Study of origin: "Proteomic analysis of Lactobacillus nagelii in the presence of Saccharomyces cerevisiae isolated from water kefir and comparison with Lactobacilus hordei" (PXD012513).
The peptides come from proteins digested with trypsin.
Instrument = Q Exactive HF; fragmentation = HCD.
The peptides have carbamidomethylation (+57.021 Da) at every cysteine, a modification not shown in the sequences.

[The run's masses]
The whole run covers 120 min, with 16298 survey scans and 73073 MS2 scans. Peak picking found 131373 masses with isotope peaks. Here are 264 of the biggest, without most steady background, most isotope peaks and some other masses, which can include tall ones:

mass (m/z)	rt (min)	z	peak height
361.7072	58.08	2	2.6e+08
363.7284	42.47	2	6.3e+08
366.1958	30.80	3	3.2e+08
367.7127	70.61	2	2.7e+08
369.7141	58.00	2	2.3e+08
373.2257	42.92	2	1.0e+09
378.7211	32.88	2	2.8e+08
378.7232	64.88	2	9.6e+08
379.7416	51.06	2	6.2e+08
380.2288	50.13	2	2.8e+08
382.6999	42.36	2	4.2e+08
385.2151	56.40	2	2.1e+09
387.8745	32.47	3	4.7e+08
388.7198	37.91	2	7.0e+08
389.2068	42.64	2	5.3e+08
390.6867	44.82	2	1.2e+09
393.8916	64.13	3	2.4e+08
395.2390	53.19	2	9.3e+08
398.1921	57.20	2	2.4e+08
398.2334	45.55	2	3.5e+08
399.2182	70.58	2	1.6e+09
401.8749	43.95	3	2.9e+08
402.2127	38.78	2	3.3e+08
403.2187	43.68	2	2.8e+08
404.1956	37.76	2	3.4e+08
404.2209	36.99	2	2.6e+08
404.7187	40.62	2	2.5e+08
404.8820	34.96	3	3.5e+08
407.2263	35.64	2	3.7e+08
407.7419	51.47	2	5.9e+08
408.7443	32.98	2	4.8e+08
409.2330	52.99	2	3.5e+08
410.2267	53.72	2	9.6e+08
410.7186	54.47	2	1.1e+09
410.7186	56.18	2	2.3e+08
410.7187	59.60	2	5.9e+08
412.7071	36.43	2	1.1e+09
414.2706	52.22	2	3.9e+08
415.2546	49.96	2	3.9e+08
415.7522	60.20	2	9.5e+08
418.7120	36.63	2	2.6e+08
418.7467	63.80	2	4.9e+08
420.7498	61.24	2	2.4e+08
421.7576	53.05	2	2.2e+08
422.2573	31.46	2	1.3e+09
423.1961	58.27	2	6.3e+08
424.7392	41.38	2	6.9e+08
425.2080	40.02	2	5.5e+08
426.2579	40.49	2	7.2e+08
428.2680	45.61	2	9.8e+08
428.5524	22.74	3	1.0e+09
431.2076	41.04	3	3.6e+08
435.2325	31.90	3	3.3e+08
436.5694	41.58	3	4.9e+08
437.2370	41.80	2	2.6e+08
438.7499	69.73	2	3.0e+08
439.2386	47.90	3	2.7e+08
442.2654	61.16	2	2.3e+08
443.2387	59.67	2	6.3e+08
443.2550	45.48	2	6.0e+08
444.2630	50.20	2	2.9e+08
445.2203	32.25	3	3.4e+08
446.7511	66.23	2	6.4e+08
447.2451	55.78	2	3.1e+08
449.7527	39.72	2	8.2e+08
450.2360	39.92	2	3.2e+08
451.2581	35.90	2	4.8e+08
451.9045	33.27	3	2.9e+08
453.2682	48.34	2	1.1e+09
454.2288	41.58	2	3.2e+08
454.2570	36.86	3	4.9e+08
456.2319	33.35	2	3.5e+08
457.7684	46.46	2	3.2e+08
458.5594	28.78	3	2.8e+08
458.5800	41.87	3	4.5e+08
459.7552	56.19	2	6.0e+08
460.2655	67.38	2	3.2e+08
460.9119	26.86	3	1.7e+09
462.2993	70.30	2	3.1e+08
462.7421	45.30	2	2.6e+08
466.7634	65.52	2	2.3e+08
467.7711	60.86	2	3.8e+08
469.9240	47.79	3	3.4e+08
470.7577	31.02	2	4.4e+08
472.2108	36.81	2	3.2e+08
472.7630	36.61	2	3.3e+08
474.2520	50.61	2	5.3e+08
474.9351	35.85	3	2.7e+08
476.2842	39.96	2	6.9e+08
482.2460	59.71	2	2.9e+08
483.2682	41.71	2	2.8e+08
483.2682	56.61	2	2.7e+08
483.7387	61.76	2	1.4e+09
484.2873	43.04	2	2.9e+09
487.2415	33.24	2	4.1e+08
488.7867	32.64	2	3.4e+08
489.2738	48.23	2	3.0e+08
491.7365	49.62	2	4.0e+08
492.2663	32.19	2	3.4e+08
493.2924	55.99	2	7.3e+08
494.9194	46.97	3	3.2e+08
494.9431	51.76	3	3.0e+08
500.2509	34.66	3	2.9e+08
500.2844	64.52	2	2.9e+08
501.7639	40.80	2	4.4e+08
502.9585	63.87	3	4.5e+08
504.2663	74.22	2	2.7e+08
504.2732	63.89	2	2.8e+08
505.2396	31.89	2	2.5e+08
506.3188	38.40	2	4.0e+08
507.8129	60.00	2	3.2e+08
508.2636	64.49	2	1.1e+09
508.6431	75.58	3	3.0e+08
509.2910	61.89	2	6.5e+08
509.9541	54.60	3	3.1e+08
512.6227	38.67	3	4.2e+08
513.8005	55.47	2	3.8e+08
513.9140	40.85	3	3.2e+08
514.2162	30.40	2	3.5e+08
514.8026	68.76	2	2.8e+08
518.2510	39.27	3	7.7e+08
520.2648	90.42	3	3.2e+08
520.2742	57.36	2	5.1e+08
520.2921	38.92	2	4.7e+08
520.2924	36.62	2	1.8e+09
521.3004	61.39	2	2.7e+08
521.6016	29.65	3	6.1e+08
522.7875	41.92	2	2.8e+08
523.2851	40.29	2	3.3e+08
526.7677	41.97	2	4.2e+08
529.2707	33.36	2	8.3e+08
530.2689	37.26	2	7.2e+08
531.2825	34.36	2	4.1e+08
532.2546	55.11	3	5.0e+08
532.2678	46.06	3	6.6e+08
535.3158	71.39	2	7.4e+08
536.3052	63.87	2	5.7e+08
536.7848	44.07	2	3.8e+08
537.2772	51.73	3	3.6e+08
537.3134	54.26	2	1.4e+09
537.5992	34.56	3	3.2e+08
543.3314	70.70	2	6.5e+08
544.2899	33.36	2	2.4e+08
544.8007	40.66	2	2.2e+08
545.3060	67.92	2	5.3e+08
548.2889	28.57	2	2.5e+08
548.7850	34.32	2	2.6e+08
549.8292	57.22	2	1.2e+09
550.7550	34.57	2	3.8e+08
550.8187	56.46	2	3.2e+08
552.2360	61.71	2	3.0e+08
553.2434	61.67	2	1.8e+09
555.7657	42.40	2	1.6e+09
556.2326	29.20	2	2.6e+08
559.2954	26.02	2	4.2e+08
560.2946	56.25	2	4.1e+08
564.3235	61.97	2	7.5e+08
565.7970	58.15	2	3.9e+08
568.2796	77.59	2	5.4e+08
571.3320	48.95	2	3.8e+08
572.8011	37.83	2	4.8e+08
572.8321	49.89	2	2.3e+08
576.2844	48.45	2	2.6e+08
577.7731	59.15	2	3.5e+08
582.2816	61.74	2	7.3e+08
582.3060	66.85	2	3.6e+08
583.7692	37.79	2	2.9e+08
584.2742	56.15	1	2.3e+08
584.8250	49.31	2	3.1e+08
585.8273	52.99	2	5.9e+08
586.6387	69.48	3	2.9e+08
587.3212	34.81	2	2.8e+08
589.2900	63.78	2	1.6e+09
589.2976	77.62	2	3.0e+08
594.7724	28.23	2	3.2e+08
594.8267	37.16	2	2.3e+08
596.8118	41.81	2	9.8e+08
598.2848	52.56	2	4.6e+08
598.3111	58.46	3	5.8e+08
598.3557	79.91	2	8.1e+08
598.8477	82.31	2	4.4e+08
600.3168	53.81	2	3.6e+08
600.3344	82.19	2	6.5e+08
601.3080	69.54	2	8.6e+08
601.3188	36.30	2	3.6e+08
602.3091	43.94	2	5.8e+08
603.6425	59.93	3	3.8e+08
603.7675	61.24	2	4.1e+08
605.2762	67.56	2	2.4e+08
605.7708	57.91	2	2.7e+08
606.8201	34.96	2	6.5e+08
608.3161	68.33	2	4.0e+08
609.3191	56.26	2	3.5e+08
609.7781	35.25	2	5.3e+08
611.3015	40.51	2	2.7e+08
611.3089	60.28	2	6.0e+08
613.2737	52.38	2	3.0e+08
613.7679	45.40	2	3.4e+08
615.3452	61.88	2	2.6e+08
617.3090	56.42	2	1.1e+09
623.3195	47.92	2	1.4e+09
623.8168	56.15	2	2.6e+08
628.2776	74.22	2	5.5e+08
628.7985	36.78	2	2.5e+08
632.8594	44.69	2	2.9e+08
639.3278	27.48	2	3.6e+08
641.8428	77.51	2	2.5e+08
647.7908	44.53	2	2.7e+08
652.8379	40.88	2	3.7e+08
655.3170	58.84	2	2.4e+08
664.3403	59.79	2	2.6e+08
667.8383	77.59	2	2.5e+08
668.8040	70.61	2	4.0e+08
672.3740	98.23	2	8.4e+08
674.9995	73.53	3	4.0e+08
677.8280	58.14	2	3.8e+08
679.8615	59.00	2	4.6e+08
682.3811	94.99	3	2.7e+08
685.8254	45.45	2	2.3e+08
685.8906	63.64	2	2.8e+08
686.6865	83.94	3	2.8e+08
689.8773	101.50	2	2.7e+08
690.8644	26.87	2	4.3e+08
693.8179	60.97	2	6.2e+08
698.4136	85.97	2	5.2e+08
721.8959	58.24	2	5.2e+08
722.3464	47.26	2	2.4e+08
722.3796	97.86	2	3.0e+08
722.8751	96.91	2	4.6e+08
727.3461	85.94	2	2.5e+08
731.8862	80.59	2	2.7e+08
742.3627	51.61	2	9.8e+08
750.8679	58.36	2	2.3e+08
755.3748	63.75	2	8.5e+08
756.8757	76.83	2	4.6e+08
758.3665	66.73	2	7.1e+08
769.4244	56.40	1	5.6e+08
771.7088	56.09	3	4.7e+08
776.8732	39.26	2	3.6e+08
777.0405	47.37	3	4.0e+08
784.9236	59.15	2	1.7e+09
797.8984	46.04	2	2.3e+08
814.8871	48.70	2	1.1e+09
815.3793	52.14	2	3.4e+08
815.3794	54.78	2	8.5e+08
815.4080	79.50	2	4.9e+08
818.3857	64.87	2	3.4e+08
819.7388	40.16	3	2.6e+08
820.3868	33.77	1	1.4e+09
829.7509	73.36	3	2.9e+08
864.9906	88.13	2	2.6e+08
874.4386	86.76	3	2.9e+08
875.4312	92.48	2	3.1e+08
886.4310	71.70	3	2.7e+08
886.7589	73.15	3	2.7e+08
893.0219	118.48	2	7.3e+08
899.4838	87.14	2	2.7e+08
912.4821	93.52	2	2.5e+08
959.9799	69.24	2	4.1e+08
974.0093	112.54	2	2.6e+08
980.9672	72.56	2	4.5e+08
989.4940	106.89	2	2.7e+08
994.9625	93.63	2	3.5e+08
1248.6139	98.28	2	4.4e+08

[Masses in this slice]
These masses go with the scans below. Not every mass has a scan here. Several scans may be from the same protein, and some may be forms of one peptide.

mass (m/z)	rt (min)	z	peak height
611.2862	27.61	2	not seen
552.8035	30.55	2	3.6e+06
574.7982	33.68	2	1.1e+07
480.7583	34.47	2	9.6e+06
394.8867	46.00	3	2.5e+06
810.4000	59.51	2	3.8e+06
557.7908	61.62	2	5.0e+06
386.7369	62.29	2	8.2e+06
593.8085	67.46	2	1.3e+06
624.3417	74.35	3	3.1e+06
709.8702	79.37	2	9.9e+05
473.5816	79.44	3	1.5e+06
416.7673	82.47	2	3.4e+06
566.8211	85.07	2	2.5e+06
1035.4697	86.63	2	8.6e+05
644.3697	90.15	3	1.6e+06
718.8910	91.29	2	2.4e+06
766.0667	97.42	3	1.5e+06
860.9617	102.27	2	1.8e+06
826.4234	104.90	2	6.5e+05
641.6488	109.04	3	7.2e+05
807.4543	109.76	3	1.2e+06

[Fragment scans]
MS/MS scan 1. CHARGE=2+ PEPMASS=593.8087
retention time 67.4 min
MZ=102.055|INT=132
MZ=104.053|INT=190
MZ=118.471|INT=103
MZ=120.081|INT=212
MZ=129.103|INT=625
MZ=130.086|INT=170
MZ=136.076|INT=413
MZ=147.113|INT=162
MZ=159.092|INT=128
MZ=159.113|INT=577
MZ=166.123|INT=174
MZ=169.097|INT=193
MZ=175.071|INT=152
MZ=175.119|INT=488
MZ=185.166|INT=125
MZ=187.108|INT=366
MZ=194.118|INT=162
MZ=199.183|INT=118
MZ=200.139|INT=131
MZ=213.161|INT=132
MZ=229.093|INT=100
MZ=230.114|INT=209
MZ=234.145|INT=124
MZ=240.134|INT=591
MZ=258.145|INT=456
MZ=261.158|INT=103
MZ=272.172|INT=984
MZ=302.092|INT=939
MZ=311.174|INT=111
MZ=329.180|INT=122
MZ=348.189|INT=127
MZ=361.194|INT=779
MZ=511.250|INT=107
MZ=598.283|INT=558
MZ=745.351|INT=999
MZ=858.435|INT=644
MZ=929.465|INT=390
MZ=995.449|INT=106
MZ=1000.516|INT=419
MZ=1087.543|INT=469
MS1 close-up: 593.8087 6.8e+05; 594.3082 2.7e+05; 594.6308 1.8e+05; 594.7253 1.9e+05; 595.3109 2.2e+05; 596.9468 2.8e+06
Peaks accounted for: {"y1 +K": 147.113, "y2 +S": 234.145, "y3 +N": 348.189, "y4 +Y": 511.250, "y5 +S": 598.283, "y6 +F": 745.351, "y7 +L": 858.435, "y8 +A": 929.465, "y9 +A": 1000.516, "y10 +S": 1087.543, "b2 +VS": 187.108, "b3 +A": 258.145, "b4 +A": 329.180, "y1-H2O": 129.103, "y1-NH3": 130.086, "b2-H2O": 169.097, "b3-H2O": 240.134, "b4-H2O": 311.174, "a2": 159.113, "SAA internal": 230.114, "LF internal": 261.158, "imm. F": 120.081, "imm. Y": 136.076}
Peptide: VSAALFSYNSK
Confidence: confident, 99%
Alternatives: none found

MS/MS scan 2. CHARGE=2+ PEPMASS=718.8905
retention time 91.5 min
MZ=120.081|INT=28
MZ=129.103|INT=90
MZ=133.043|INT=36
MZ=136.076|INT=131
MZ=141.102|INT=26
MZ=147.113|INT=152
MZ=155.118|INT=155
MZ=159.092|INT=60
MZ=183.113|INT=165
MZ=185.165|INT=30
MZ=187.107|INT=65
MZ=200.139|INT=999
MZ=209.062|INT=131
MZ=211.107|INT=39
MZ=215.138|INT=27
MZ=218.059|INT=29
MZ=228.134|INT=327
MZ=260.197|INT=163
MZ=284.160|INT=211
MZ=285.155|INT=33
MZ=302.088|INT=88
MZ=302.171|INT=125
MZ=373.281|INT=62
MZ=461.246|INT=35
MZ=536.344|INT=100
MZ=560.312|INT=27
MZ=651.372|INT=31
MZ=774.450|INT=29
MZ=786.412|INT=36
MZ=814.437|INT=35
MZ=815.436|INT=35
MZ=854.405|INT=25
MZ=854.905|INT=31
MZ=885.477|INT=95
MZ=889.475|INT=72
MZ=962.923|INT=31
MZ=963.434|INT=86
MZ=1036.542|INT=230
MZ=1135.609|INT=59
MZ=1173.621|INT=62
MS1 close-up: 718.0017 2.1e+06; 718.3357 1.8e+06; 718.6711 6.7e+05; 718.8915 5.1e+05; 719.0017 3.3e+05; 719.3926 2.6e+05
Peaks accounted for: {"y4": 461.246, "y5 +V": 560.312, "y7 +TL": 774.450, "y8 +D": 889.475, "y9 +F": 1036.542, "y10 +V": 1135.609, "b3 +STL": 302.171, "b3-H2O": 284.160, "imm. F": 120.081}
Peptide: STLVFDTLVAQSR
Confidence: confident, 99%
Alternatives: none found

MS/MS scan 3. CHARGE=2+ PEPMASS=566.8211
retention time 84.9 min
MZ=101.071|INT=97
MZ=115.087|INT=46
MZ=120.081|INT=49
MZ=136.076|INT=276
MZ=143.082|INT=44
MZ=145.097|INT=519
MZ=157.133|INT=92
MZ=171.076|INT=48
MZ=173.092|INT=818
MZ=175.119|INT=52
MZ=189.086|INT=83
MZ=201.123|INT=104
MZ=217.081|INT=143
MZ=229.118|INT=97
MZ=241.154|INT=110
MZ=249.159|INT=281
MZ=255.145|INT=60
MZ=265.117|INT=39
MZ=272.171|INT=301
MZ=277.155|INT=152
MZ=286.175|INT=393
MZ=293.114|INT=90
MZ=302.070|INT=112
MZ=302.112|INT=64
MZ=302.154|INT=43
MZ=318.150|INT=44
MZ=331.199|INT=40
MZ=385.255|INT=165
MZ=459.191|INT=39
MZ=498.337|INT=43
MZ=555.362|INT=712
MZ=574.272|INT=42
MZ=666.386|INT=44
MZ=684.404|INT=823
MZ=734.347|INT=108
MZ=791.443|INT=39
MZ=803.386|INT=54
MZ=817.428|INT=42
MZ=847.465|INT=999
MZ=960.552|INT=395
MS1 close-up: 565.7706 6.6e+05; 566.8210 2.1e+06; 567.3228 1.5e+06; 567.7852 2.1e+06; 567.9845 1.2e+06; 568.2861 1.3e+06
Peaks accounted for: {"y1 +R": 175.119, "y2 +P": 272.171, "y3 +L": 385.255, "y4 +L": 498.337, "y5 +G": 555.362, "y6 +E": 684.404, "y7 +Y": 847.465, "y8 +L": 960.552, "b2 +TA": 173.092, "b3 +L": 286.175, "y2-NH3": 255.145, "y6-H2O": 666.386, "a2": 145.097, "LY-CO internal": 249.159, "YE-CO internal": 265.117, "LY internal": 277.155, "YE internal": 293.114, "imm. Y": 136.076}
Peptide: TALYEGLLPR
Confidence: confident, 99%
Alternatives: none found

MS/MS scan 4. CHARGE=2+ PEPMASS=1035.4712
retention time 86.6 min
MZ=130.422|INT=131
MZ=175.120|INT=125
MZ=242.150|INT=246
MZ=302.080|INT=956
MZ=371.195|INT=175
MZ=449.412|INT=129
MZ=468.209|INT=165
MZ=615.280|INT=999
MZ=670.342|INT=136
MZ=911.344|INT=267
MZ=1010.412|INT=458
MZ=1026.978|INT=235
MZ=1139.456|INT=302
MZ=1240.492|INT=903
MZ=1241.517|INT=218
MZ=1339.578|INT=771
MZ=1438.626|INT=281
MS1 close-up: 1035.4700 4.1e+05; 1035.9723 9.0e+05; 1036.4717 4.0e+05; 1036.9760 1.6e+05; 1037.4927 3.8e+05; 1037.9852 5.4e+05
Peaks accounted for: {"y1 +R": 175.120, "y8": 911.344, "y9 +V": 1010.412, "y10 +E": 1139.456, "y11 +T": 1240.492, "y12 +V": 1339.578, "y13 +V": 1438.626, "b2 +QL": 242.150, "b3 +E": 371.195, "b4-NH3": 468.209, "b5-NH3": 615.280, "p-NH3^2": 1026.978}
Peptide: QLENFVVTEVCSACNGSR
Confidence: confident, 99%
Alternatives: none found

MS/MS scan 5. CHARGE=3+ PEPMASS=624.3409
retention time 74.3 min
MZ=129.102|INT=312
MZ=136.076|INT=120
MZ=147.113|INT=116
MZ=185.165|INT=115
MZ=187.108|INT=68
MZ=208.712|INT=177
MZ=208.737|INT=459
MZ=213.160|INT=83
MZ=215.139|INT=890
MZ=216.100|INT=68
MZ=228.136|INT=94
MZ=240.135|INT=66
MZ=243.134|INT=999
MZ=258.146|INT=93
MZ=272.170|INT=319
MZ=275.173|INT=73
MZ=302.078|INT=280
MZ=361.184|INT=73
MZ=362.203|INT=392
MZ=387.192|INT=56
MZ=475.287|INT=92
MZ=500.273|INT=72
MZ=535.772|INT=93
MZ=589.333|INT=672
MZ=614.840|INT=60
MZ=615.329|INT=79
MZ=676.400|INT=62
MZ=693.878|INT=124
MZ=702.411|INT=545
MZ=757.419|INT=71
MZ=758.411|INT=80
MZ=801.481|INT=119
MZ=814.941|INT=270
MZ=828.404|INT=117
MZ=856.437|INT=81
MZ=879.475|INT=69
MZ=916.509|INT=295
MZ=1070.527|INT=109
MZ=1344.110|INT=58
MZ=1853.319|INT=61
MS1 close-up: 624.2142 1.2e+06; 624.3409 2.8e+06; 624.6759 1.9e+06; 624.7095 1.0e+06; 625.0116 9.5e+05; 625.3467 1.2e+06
Peaks accounted for: {"y1 +K": 147.113, "y2 +Q": 275.173, "y3 +S": 362.203, "y4 +I": 475.287, "y5 +N": 589.333, "y6 +I": 702.411, "y7 +V": 801.481, "y8 +D": 916.509, "y12^2": 693.878, "y13^2 +E": 758.411, "y14^2 +L": 814.941, "y15^2 +E": 879.475, "b2 +LE": 243.134, "b7": 856.437, "b9 +VD": 1070.527, "b9^2": 535.772, "y1-H2O": 129.102, "y2-NH3": 258.146, "a2": 215.139, "VI-CO internal": 185.165, "VI internal": 213.160, "SQ internal": 216.100, "IN internal": 228.136, "ELEK internal": 500.273}
Peptide: LELEKENVDVINISQK
Confidence: confident, 99%
Alternatives: none found

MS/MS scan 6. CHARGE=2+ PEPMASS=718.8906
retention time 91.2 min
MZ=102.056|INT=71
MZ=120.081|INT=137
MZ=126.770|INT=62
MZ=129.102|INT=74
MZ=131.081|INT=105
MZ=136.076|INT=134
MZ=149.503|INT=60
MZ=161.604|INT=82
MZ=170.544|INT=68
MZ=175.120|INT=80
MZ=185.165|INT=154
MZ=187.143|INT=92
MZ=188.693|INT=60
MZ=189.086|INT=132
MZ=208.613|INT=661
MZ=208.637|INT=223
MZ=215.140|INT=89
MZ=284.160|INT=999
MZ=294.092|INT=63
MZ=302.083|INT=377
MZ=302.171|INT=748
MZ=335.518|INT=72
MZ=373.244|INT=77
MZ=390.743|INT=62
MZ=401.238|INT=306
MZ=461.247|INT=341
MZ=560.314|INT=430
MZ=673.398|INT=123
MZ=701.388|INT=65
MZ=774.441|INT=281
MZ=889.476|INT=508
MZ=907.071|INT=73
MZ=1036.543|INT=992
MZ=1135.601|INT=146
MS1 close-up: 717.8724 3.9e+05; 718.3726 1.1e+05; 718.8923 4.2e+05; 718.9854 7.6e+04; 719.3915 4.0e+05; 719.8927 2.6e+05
Same precursor as scan 2 and at about the same time. Shared peaks include scan 2's b3, y4, y5, y7, y8, y9 and y10.
Peaks accounted for: {"y1 +R": 175.120, "y4 +AQS": 461.247, "y5 +V": 560.314, "y6 +L": 673.398, "y7 +T": 774.441, "y8 +D": 889.476, "y9 +F": 1036.543, "y10 +V": 1135.601, "b2 +ST": 189.086, "b3 +L": 302.171, "b4 +V": 401.238, "b3-H2O": 284.160, "a4": 373.244, "TL-CO internal": 187.143, "TL internal": 215.140, "imm. F": 120.081}
Peptide: STLVFDTLVAQSR
Confidence: confident, 99%
Alternatives: none found

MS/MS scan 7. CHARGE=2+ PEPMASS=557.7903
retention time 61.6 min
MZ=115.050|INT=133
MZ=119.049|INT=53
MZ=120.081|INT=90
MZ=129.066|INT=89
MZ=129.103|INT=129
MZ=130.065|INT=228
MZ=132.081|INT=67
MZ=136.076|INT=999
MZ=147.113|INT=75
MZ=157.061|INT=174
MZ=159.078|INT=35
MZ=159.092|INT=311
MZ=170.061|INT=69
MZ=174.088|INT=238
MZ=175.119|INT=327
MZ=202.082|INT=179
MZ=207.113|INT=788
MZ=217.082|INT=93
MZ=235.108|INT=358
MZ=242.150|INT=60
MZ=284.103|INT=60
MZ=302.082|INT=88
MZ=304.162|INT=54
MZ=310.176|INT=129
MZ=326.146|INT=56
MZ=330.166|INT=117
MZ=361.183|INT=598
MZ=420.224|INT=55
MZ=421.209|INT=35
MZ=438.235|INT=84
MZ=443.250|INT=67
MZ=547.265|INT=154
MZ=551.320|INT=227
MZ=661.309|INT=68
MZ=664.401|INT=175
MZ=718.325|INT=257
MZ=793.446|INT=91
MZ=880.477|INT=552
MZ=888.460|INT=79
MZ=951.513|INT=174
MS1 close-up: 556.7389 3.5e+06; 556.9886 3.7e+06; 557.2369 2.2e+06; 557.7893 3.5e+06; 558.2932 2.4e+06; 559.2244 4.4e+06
Peaks accounted for: {"y1 +K": 147.113, "y2 +Y": 310.176, "y3 +Q": 438.235, "y4 +L": 551.320, "y5 +I": 664.401, "y6 +E": 793.446, "y7 +S": 880.477, "y8 +A": 951.513, "b2 +YA": 235.108, "y1-H2O": 129.103, "y3-H2O": 420.224, "y3-NH3": 421.209, "a2": 207.113, "AS internal": 159.078, "SE internal": 217.082, "LQ internal": 242.150, "SEI internal": 330.166, "SEIL internal": 443.250, "imm. Y": 136.076}
Peptide: YASEILQYK
Confidence: confident, 99%
Alternatives: none found

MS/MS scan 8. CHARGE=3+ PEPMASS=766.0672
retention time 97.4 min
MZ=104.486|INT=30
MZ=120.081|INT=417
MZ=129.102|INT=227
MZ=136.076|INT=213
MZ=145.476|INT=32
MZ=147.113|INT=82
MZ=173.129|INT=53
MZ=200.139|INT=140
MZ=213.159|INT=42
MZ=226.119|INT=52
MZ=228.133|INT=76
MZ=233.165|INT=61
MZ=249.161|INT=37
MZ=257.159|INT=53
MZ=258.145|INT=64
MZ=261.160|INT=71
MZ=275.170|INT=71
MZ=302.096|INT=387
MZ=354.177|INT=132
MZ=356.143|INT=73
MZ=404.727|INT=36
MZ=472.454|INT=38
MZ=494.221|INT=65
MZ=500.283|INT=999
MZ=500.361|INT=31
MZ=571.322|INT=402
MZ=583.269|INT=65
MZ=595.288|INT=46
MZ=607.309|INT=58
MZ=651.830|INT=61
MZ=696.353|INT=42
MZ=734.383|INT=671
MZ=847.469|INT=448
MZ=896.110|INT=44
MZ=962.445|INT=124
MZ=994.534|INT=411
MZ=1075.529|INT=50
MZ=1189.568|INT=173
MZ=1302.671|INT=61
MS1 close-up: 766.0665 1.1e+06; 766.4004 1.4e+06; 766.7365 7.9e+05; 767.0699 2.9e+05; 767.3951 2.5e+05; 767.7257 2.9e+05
Peaks accounted for: {"y1 +K": 147.113, "y2 +Q": 275.170, "y4 +PQ": 500.283, "y5 +A": 571.322, "y6 +Y": 734.383, "y7 +L": 847.469, "y8 +F": 994.534, "b5": 607.309, "b8 +PEE": 962.445, "b9 +L": 1075.529, "b10 +N": 1189.568, "b10^2": 595.288, "b11 +L": 1302.671, "b11^2": 651.830, "y1-H2O": 129.102, "y2-H2O": 257.159, "y2-NH3": 258.145, "LN-CO internal": 200.139, "PQ internal": 226.119, "LN internal": 228.133, "LF-CO internal": 233.165, "LF internal": 261.160, "PQQ internal": 354.177, "PEE internal": 356.143, "KDYS internal": 494.221, "PEELN internal": 583.269, "PEELNL internal": 696.353, "imm. F": 120.081, "imm. Y": 136.076}
Peptide: IKDYSPEELNLFLYAPQQK
Confidence: confident, 99%
Alternatives: none found

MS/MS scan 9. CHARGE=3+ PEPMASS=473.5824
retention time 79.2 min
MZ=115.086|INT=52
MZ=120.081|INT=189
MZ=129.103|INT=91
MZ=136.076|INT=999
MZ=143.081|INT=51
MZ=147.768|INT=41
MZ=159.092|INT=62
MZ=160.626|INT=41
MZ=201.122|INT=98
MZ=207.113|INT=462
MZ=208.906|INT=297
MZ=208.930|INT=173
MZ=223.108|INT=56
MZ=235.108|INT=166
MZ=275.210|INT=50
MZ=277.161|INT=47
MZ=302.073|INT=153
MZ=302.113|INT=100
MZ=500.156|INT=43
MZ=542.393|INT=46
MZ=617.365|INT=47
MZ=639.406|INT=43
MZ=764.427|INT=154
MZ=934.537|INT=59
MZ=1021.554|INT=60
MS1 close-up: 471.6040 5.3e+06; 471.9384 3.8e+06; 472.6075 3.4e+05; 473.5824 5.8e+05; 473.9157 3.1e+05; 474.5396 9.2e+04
Peaks accounted for: {"y2 +KK": 275.210, "y5 +DLN": 617.365, "y6 +F": 764.427, "y8 +GL": 934.537, "y9 +S": 1021.554, "b2 +YA": 235.108, "y1-H2O": 129.103, "a2": 207.113, "imm. F": 120.081, "imm. Y": 136.076}
Peptide: YAYSGLFDLNKK
Confidence: confident, 99%
Alternatives: none found

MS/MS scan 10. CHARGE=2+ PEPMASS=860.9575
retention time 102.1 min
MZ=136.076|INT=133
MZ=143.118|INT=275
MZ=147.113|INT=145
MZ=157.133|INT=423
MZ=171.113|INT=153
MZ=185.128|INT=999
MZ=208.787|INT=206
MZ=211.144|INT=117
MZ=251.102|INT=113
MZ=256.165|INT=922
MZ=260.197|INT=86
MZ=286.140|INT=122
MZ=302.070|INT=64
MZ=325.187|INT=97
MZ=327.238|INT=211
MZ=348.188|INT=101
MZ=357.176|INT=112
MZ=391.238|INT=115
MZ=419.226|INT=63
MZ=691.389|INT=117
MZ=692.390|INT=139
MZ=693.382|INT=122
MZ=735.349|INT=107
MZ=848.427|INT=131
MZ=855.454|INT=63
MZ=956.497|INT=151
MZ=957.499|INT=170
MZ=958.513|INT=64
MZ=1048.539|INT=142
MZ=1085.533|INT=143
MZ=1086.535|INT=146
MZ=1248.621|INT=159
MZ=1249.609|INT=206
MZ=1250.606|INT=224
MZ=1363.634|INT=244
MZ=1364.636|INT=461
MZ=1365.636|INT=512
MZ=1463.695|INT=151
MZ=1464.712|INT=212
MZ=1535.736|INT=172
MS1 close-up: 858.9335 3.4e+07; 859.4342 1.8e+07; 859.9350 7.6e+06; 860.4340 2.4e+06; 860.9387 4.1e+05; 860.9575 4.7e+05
Peaks accounted for: {"y1 +K": 147.113, "y4 +GSG": 348.188, "y5 +A": 419.226, "y8 +CGV": 735.349, "y9 +L": 848.427, "y11 +TV": 1048.539, "b8-NH3": 855.454}
Peptide: FPLNSLTVLCGVAGSGK at M+1
Confidence: leaning, 75%
Alternatives: FPLN[Deamidated]SLTVLCGVAGSGK - doubtful, 15%

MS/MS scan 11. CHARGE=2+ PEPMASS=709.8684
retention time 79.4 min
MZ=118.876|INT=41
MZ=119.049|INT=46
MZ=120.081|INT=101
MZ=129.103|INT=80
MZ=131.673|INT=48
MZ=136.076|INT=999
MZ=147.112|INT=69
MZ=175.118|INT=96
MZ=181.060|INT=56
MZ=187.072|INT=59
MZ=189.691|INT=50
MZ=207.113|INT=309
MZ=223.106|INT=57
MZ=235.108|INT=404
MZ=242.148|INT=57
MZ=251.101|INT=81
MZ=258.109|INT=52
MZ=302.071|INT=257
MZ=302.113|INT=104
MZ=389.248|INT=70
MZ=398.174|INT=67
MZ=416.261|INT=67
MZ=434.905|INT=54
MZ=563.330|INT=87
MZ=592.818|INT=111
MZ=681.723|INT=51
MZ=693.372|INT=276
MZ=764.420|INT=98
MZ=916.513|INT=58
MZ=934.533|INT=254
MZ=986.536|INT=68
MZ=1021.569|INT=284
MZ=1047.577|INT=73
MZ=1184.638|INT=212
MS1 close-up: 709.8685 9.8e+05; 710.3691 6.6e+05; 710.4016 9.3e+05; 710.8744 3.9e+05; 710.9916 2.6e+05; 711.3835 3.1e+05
Same neutral mass as scan 9, at another charge and at about the same time. Shared peaks include scan 9's b2, y6, y8 and y9.
Peaks accounted for: {"y1 +K": 147.112, "y3 +NK": 389.248, "y6 +FDL": 764.420, "y8 +GL": 934.533, "y9 +S": 1021.569, "y10 +Y": 1184.638, "y10^2": 592.818, "b2 +YA": 235.108, "b3 +Y": 398.174, "y1-H2O": 129.103, "y8-H2O": 916.513, "a2": 207.113, "YS-CO internal": 223.106, "YS internal": 251.101, "imm. F": 120.081, "imm. Y": 136.076}
Peptide: YAYSGLFDLNKK
Confidence: confident, 99%
Alternatives: none found

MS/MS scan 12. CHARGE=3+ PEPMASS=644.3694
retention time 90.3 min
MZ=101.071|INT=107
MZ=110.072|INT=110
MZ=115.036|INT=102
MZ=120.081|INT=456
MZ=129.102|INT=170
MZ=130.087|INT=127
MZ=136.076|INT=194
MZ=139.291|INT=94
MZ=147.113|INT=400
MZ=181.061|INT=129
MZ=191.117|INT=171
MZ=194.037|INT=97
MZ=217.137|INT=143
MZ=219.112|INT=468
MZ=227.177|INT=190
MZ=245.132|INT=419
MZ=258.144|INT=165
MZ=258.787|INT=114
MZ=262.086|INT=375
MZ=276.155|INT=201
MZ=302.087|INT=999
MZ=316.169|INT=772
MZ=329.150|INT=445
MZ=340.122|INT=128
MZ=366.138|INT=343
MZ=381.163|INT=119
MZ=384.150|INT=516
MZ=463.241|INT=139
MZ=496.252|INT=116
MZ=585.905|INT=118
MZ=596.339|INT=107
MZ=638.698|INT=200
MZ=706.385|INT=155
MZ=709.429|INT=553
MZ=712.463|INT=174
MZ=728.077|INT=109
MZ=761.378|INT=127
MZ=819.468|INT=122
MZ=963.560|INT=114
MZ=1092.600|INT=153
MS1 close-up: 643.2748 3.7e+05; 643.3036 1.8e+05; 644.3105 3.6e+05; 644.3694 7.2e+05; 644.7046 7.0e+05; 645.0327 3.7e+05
Peaks accounted for: {"y1 +K": 147.113, "y2 +E": 276.155, "y6": 712.463, "y8 +HN": 963.560, "y9 +E": 1092.600, "y10^2 +V": 596.339, "y12^2 +IL": 709.429, "y1-H2O": 129.102, "y1-NH3": 130.087, "y2-H2O": 258.144, "b4-NH3": 384.150, "b5-H2O": 496.252, "b13-H2O^2": 706.385, "b15-H2O^2": 819.468, "a1": 101.071, "p-NH3^3": 638.698, "imm. H": 110.072}
Peptide: QGNTIILVEHNPLLIEK
Confidence: fairly confident, 90%
Alternatives: none found

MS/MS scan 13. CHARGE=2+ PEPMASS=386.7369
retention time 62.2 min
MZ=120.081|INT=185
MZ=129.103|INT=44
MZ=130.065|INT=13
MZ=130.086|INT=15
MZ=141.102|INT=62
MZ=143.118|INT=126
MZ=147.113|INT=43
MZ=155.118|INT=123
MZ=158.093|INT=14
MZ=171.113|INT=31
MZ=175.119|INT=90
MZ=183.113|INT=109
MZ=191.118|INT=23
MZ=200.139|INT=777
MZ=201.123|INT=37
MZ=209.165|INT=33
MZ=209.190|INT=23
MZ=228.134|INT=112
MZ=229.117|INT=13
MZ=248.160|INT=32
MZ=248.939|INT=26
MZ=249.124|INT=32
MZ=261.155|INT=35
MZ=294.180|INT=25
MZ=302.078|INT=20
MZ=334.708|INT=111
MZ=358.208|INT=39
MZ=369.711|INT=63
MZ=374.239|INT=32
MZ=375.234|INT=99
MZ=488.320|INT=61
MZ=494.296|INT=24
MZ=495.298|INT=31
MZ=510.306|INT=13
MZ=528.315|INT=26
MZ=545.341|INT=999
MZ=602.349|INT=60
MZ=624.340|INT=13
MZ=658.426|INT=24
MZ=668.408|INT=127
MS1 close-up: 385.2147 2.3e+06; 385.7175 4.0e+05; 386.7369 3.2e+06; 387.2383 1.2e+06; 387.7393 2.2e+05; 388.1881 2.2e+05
Peaks accounted for: {"y1 +R": 175.119, "y3 +SL": 375.234, "y4 +I": 488.320, "y5 +G": 545.341, "y6 +I": 658.426, "b2 +NI": 228.134, "y1-NH3": 158.093, "y3-NH3": 358.208, "y5-NH3": 528.315, "a2": 200.139, "IG-CO internal": 143.118, "IG internal": 171.113, "IS-H2O internal": 183.113, "IS internal": 201.123}
Peptide: NIGISLR
Confidence: confident, 99%
Alternatives: none found

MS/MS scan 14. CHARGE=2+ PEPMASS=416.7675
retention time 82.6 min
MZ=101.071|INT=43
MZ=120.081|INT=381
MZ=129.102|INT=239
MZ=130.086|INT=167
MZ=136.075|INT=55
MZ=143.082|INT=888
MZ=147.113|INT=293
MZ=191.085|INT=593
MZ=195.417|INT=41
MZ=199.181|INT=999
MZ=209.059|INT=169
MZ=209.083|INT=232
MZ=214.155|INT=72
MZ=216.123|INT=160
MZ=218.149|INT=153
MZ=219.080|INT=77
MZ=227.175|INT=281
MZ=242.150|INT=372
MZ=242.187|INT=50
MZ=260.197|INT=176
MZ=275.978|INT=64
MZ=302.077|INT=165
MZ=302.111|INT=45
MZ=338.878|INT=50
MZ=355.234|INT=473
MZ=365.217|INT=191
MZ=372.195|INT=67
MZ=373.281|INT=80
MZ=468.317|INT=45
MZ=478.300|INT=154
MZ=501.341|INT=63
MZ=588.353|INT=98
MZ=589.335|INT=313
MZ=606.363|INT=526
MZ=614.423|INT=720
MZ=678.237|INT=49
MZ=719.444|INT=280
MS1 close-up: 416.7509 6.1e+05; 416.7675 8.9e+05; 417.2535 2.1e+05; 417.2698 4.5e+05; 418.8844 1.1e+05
Peaks accounted for: {"y1 +K": 147.113, "y2 +A": 218.149, "y3 +F": 365.217, "y4 +L": 478.300, "y5 +Q": 606.363, "y6 +L": 719.444, "b2 +LL": 227.175, "b3 +Q": 355.234, "b4 +L": 468.317, "y1-H2O": 129.102, "y1-NH3": 130.086, "y5-NH3": 589.335, "a2": 199.181, "LQ-CO internal": 214.155, "LQ internal": 242.150, "imm. Q": 101.071, "imm. F": 120.081}
Peptide: LLQLFAK
Confidence: confident, 99%
Alternatives: none found

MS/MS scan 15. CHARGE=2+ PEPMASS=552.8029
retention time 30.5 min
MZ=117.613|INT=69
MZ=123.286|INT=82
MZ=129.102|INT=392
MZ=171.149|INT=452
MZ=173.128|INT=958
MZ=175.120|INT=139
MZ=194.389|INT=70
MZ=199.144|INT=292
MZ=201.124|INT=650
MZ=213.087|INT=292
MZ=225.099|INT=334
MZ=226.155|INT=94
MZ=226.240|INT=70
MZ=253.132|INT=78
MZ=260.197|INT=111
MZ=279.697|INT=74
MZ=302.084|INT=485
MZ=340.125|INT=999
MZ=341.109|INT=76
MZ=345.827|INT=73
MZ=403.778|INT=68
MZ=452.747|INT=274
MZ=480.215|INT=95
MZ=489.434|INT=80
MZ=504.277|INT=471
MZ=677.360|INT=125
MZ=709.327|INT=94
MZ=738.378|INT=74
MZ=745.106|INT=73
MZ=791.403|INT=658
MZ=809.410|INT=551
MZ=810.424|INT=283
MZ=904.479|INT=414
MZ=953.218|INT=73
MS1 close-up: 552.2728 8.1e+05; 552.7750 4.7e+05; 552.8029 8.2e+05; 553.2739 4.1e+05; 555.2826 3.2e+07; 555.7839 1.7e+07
Peaks accounted for: {"y1 +R": 175.120, "y6": 677.360, "y7 +N": 791.403, "y8 +I": 904.479, "y8^2": 452.747, "b2 +SI": 201.124, "a2": 173.128}
Peptide: SIINTSEGKR
Confidence: leaning, 80%
Alternatives: none found

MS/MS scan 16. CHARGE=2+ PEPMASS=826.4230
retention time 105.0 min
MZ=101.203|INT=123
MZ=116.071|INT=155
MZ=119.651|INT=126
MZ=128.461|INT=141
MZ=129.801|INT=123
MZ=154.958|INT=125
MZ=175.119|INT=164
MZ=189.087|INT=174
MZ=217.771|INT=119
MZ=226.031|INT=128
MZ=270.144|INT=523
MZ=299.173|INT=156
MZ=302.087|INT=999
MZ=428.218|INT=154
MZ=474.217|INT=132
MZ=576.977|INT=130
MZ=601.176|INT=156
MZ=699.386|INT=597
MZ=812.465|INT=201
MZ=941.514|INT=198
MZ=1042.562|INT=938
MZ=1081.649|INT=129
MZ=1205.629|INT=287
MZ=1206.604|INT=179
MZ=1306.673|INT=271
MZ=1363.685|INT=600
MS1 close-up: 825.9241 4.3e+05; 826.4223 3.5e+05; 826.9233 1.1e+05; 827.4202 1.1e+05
Peaks accounted for: {"y1 +R": 175.119, "y5": 699.386, "y6 +I": 812.465, "y7 +E": 941.514, "y8 +T": 1042.562, "y9 +Y": 1205.629, "y10 +T": 1306.673, "y11 +G": 1363.685, "b2 +ST": 189.087, "b3-H2O": 270.144, "b5-H2O": 428.218}
Peptide: STVGTYTEIYTFLR at M+1
Confidence: confident, 99%
Alternatives: none found

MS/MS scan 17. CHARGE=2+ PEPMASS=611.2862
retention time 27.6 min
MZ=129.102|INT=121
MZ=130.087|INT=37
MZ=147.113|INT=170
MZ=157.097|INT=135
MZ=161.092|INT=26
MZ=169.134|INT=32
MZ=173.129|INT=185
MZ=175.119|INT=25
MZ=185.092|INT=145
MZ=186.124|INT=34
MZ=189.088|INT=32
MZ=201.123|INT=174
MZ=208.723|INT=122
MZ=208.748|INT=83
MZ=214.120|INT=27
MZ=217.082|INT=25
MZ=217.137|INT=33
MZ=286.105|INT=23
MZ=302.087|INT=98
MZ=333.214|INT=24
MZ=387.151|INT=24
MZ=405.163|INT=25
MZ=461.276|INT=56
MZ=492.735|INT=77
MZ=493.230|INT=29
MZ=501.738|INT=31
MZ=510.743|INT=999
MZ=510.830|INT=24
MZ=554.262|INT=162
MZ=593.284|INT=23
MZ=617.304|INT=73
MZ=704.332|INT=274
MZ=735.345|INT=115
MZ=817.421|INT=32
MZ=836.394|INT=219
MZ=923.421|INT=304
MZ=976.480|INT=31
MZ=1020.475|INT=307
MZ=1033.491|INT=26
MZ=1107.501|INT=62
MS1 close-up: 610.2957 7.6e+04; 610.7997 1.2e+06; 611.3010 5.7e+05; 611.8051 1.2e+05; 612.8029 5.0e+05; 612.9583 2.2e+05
Peaks accounted for: {"y1 +R": 175.119, "y6": 617.304, "y7 +S": 704.332, "y8 +L": 817.421, "y10 +DT": 1033.491, "b2 +ST": 189.088, "b4 +DT": 405.163, "b3-H2O": 286.105, "b4-H2O": 387.151, "a2": 161.092}
Peptide: STDTLSGGEAQR
Confidence: fairly confident, 90%
Alternatives: none found

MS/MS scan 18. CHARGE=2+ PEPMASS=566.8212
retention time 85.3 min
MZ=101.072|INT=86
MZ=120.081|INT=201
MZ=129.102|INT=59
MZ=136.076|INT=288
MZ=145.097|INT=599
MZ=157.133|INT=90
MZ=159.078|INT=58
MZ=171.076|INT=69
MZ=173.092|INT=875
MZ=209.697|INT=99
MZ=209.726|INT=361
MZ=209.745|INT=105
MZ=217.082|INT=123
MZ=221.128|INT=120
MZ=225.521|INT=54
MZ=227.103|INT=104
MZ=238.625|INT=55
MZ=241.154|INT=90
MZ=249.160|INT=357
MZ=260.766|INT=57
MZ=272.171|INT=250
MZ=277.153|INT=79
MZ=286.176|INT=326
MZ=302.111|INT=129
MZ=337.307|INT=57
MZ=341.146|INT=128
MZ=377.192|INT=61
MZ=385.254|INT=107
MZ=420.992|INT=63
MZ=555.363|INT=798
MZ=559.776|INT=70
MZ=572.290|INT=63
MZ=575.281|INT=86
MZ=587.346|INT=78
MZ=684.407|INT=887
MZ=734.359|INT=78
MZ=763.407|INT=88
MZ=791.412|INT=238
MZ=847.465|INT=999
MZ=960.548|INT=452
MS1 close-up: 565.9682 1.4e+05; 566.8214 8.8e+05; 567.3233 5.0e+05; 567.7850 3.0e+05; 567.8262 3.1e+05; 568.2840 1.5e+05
The same precursor as scan 3 and at about the same time. Shared peaks include that scan's b2, b3, y2, y3, y5, y6, y7 and y8.
Peaks accounted for: {"y2 +PR": 272.171, "y3 +L": 385.254, "y5 +GL": 555.363, "y6 +E": 684.407, "y7 +Y": 847.465, "y8 +L": 960.548, "b2 +TA": 173.092, "b3 +L": 286.176, "a2": 145.097, "LY-CO internal": 249.160, "LY internal": 277.153, "imm. Y": 136.076}
Peptide: TALYEGLLPR
Confidence: confident, 99%
Alternatives: none found

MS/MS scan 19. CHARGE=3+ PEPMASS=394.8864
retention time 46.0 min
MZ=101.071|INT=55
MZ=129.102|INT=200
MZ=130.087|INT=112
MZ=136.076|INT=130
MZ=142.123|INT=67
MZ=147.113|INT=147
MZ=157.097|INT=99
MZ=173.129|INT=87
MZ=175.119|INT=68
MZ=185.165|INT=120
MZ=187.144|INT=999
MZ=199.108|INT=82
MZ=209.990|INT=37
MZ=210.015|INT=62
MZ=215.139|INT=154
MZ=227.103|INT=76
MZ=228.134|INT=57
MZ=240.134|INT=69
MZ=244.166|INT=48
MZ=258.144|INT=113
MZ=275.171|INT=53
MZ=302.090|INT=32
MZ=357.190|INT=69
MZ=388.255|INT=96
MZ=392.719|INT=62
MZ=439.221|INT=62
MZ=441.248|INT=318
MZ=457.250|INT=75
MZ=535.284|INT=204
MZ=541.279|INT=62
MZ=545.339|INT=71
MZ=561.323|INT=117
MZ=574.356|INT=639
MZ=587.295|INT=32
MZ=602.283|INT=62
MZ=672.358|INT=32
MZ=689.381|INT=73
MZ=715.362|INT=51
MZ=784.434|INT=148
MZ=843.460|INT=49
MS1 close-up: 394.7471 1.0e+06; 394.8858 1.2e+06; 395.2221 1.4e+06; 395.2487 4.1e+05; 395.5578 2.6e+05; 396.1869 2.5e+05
Peaks accounted for: {"y1 +K": 147.113, "y2 +P": 244.166, "y6": 784.434, "y6^2": 392.719, "y7^2 +P": 441.248, "y9^2 +TS": 535.284, "b2 +LT": 215.139, "y1-H2O": 129.102, "y1-NH3": 130.087, "a2": 187.144, "PE-CO internal": 199.108, "PE internal": 227.103, "EK-H2O internal": 240.134, "EK internal": 258.144, "PEKW internal": 541.279}
Peptide: LTSPPEKWPK
Confidence: fairly confident, 85%
Alternatives: none found

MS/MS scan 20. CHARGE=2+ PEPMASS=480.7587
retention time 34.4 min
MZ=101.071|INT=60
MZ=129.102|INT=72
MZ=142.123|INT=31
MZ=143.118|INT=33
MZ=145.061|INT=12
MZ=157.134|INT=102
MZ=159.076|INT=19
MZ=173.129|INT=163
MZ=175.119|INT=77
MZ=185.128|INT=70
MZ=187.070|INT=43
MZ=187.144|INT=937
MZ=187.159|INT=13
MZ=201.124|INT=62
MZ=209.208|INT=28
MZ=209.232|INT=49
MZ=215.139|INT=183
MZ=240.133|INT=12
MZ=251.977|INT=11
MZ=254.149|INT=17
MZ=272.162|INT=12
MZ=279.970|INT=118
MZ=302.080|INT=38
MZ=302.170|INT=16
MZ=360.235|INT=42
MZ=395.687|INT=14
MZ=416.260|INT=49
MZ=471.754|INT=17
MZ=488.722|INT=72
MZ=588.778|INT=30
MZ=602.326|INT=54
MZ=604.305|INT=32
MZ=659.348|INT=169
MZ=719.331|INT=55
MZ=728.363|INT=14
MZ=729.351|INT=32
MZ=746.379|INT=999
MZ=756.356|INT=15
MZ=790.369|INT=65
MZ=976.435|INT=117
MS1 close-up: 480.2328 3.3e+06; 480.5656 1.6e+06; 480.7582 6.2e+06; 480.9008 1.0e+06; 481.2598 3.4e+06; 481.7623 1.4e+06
Peaks accounted for: {"y1 +R": 175.119, "y3 +LQ": 416.260, "y5 +GE": 602.326, "y6 +G": 659.348, "y7 +S": 746.379, "b2 +TL": 215.139, "b3 +S": 302.170, "y7-H2O": 728.363, "y7-NH3": 729.351, "a2": 187.144, "p-H2O^2": 471.754, "SG internal": 145.061, "GE-CO internal": 159.076, "LS-CO internal": 173.129, "GE internal": 187.070, "LS internal": 201.124, "imm. Q": 101.071}
Peptide: TLSGGELQR
Confidence: confident, 99%
Alternatives: none found

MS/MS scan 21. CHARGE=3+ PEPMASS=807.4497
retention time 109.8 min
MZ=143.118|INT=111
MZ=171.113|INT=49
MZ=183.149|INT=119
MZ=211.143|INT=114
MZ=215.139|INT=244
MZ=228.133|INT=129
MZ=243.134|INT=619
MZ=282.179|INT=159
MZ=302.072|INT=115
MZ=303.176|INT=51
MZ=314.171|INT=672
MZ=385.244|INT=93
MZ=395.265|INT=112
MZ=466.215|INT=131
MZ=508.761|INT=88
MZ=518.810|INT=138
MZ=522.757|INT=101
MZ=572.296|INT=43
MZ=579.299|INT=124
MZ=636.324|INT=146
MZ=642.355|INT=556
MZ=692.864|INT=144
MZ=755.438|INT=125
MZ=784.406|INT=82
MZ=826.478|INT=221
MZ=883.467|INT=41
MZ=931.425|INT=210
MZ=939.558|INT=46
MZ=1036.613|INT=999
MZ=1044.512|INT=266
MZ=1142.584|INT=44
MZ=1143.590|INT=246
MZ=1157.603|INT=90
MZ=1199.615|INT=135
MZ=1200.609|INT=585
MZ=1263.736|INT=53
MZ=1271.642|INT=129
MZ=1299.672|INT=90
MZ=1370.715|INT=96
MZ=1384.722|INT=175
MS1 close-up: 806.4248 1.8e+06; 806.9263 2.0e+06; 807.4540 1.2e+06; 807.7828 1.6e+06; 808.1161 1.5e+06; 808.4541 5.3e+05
Peaks accounted for: {"y2 +QR": 303.176, "y5 +PIE": 642.355, "y6 +I": 755.438, "y7 +A": 826.478, "y8 +I": 939.558, "y9 +P": 1036.613, "y9^2": 518.810, "y11 +NL": 1263.736, "b8": 931.425, "b8^2": 466.215, "b9 +I": 1044.512, "b9^2": 522.757, "b10 +I": 1157.603, "b10^2": 579.299, "b11 +N": 1271.642, "b11^2": 636.324, "b12 +L": 1384.722, "b12^2": 692.864, "LP-CO internal": 183.149, "LP internal": 211.143, "IE-CO internal": 215.139, "IN internal": 228.133, "IE internal": 243.134, "PIA internal": 282.179, "LPIA internal": 395.265}
Peptide: YGRPEVNDIINLPIAIPIEQR
Confidence: confident, 99%
Alternatives: none found

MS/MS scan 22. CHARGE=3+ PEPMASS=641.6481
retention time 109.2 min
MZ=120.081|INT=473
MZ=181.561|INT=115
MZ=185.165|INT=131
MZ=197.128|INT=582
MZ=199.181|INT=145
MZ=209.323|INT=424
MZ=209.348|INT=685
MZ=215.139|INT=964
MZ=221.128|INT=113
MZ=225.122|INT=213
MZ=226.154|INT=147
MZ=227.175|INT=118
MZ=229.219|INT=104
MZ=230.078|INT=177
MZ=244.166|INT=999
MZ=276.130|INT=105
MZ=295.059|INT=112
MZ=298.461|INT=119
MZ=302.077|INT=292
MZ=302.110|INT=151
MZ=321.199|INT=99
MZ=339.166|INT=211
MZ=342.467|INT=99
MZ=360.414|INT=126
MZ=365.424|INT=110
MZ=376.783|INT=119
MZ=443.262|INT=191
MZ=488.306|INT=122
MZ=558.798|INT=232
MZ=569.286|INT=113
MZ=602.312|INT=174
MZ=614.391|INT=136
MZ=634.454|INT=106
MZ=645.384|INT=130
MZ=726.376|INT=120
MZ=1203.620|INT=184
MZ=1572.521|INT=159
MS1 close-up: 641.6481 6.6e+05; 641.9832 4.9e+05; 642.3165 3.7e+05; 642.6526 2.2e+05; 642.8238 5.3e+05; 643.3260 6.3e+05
Peaks accounted for: {"y2 +PK": 244.166, "y9^2": 558.798, "y10 +S": 1203.620, "y10^2": 602.312, "y12^2 +TF": 726.376, "y2-H2O": 226.154, "b2-H2O": 225.122, "b3-H2O": 339.166, "a2": 215.139, "ND internal": 230.078, "imm. F": 120.081}
Peptide: ELNDTFSSYIQHMLPK
Confidence: fairly confident, 90%
Alternatives: none found

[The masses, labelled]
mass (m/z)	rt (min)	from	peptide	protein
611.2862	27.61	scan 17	STDTLSGGEAQR	UvrABC system protein A (A0A3S6QPB0)
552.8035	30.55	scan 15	SIINTSEGKR (uncertain)	UvrABC system protein A (A0A3S6QPB0), if the peptide is right
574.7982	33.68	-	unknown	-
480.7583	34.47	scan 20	TLSGGELQR	UvrABC system protein A (A0A3S6QPB0)
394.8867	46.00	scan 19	LTSPPEKWPK	UvrABC system protein A (A0A3S6QPB0)
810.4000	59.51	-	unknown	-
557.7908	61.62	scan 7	YASEILQYK	UvrABC system protein A (A0A3S6QPB0)
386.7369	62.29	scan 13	NIGISLR	UvrABC system protein A (A0A3S6QPB0)
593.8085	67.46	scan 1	VSAALFSYNSK	UvrABC system protein A (A0A3S6QPB0)
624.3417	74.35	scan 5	LELEKENVDVINISQK	UvrABC system protein A (A0A3S6QPB0)
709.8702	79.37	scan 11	YAYSGLFDLNKK	UvrABC system protein A (A0A3S6QPB0)
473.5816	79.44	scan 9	YAYSGLFDLNKK	UvrABC system protein A (A0A3S6QPB0)
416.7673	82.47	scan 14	LLQLFAK	UvrABC system protein A (A0A3S6QPB0)
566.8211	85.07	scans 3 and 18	TALYEGLLPR	UvrABC system protein A (A0A3S6QPB0)
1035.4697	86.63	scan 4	QLENFVVTEVCSACNGSR	UvrABC system protein A (A0A3S6QPB0)
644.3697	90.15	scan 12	QGNTIILVEHNPLLIEK	UvrABC system protein A (A0A3S6QPB0)
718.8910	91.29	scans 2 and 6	STLVFDTLVAQSR	UvrABC system protein A (A0A3S6QPB0)
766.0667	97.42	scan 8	IKDYSPEELNLFLYAPQQK	UvrABC system protein A (A0A3S6QPB0)
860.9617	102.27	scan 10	FPLNSLTVLCGVAGSGK at M+1 (uncertain)	UvrABC system protein A (A0A3S6QPB0)
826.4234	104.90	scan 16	STVGTYTEIYTFLR at M+1	UvrABC system protein A (A0A3S6QPB0)
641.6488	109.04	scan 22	ELNDTFSSYIQHMLPK	UvrABC system protein A (A0A3S6QPB0)
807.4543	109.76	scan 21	YGRPEVNDIINLPIAIPIEQR	UvrABC system protein A (A0A3S6QPB0)

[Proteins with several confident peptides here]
- Scans 1, 2, 3, 4, 5, 6, 7, 8, 9, 10, 11, 12, 13, 14, 16, 17, 18, 19, 20, 21 and 22: 18 peptides of UvrABC system protein A (BSQ49_05845, A0A3S6QPB0, Liquorilactobacillus hordei). These scans cover residues 40-52, 54-90, 98-111, 181-231, 248-265, 330-341, 384-400, 472-488, 497-519, 542-552, 586-594, 644-652 and 683-689 of its 748 residues. Scan 15 may belong here too.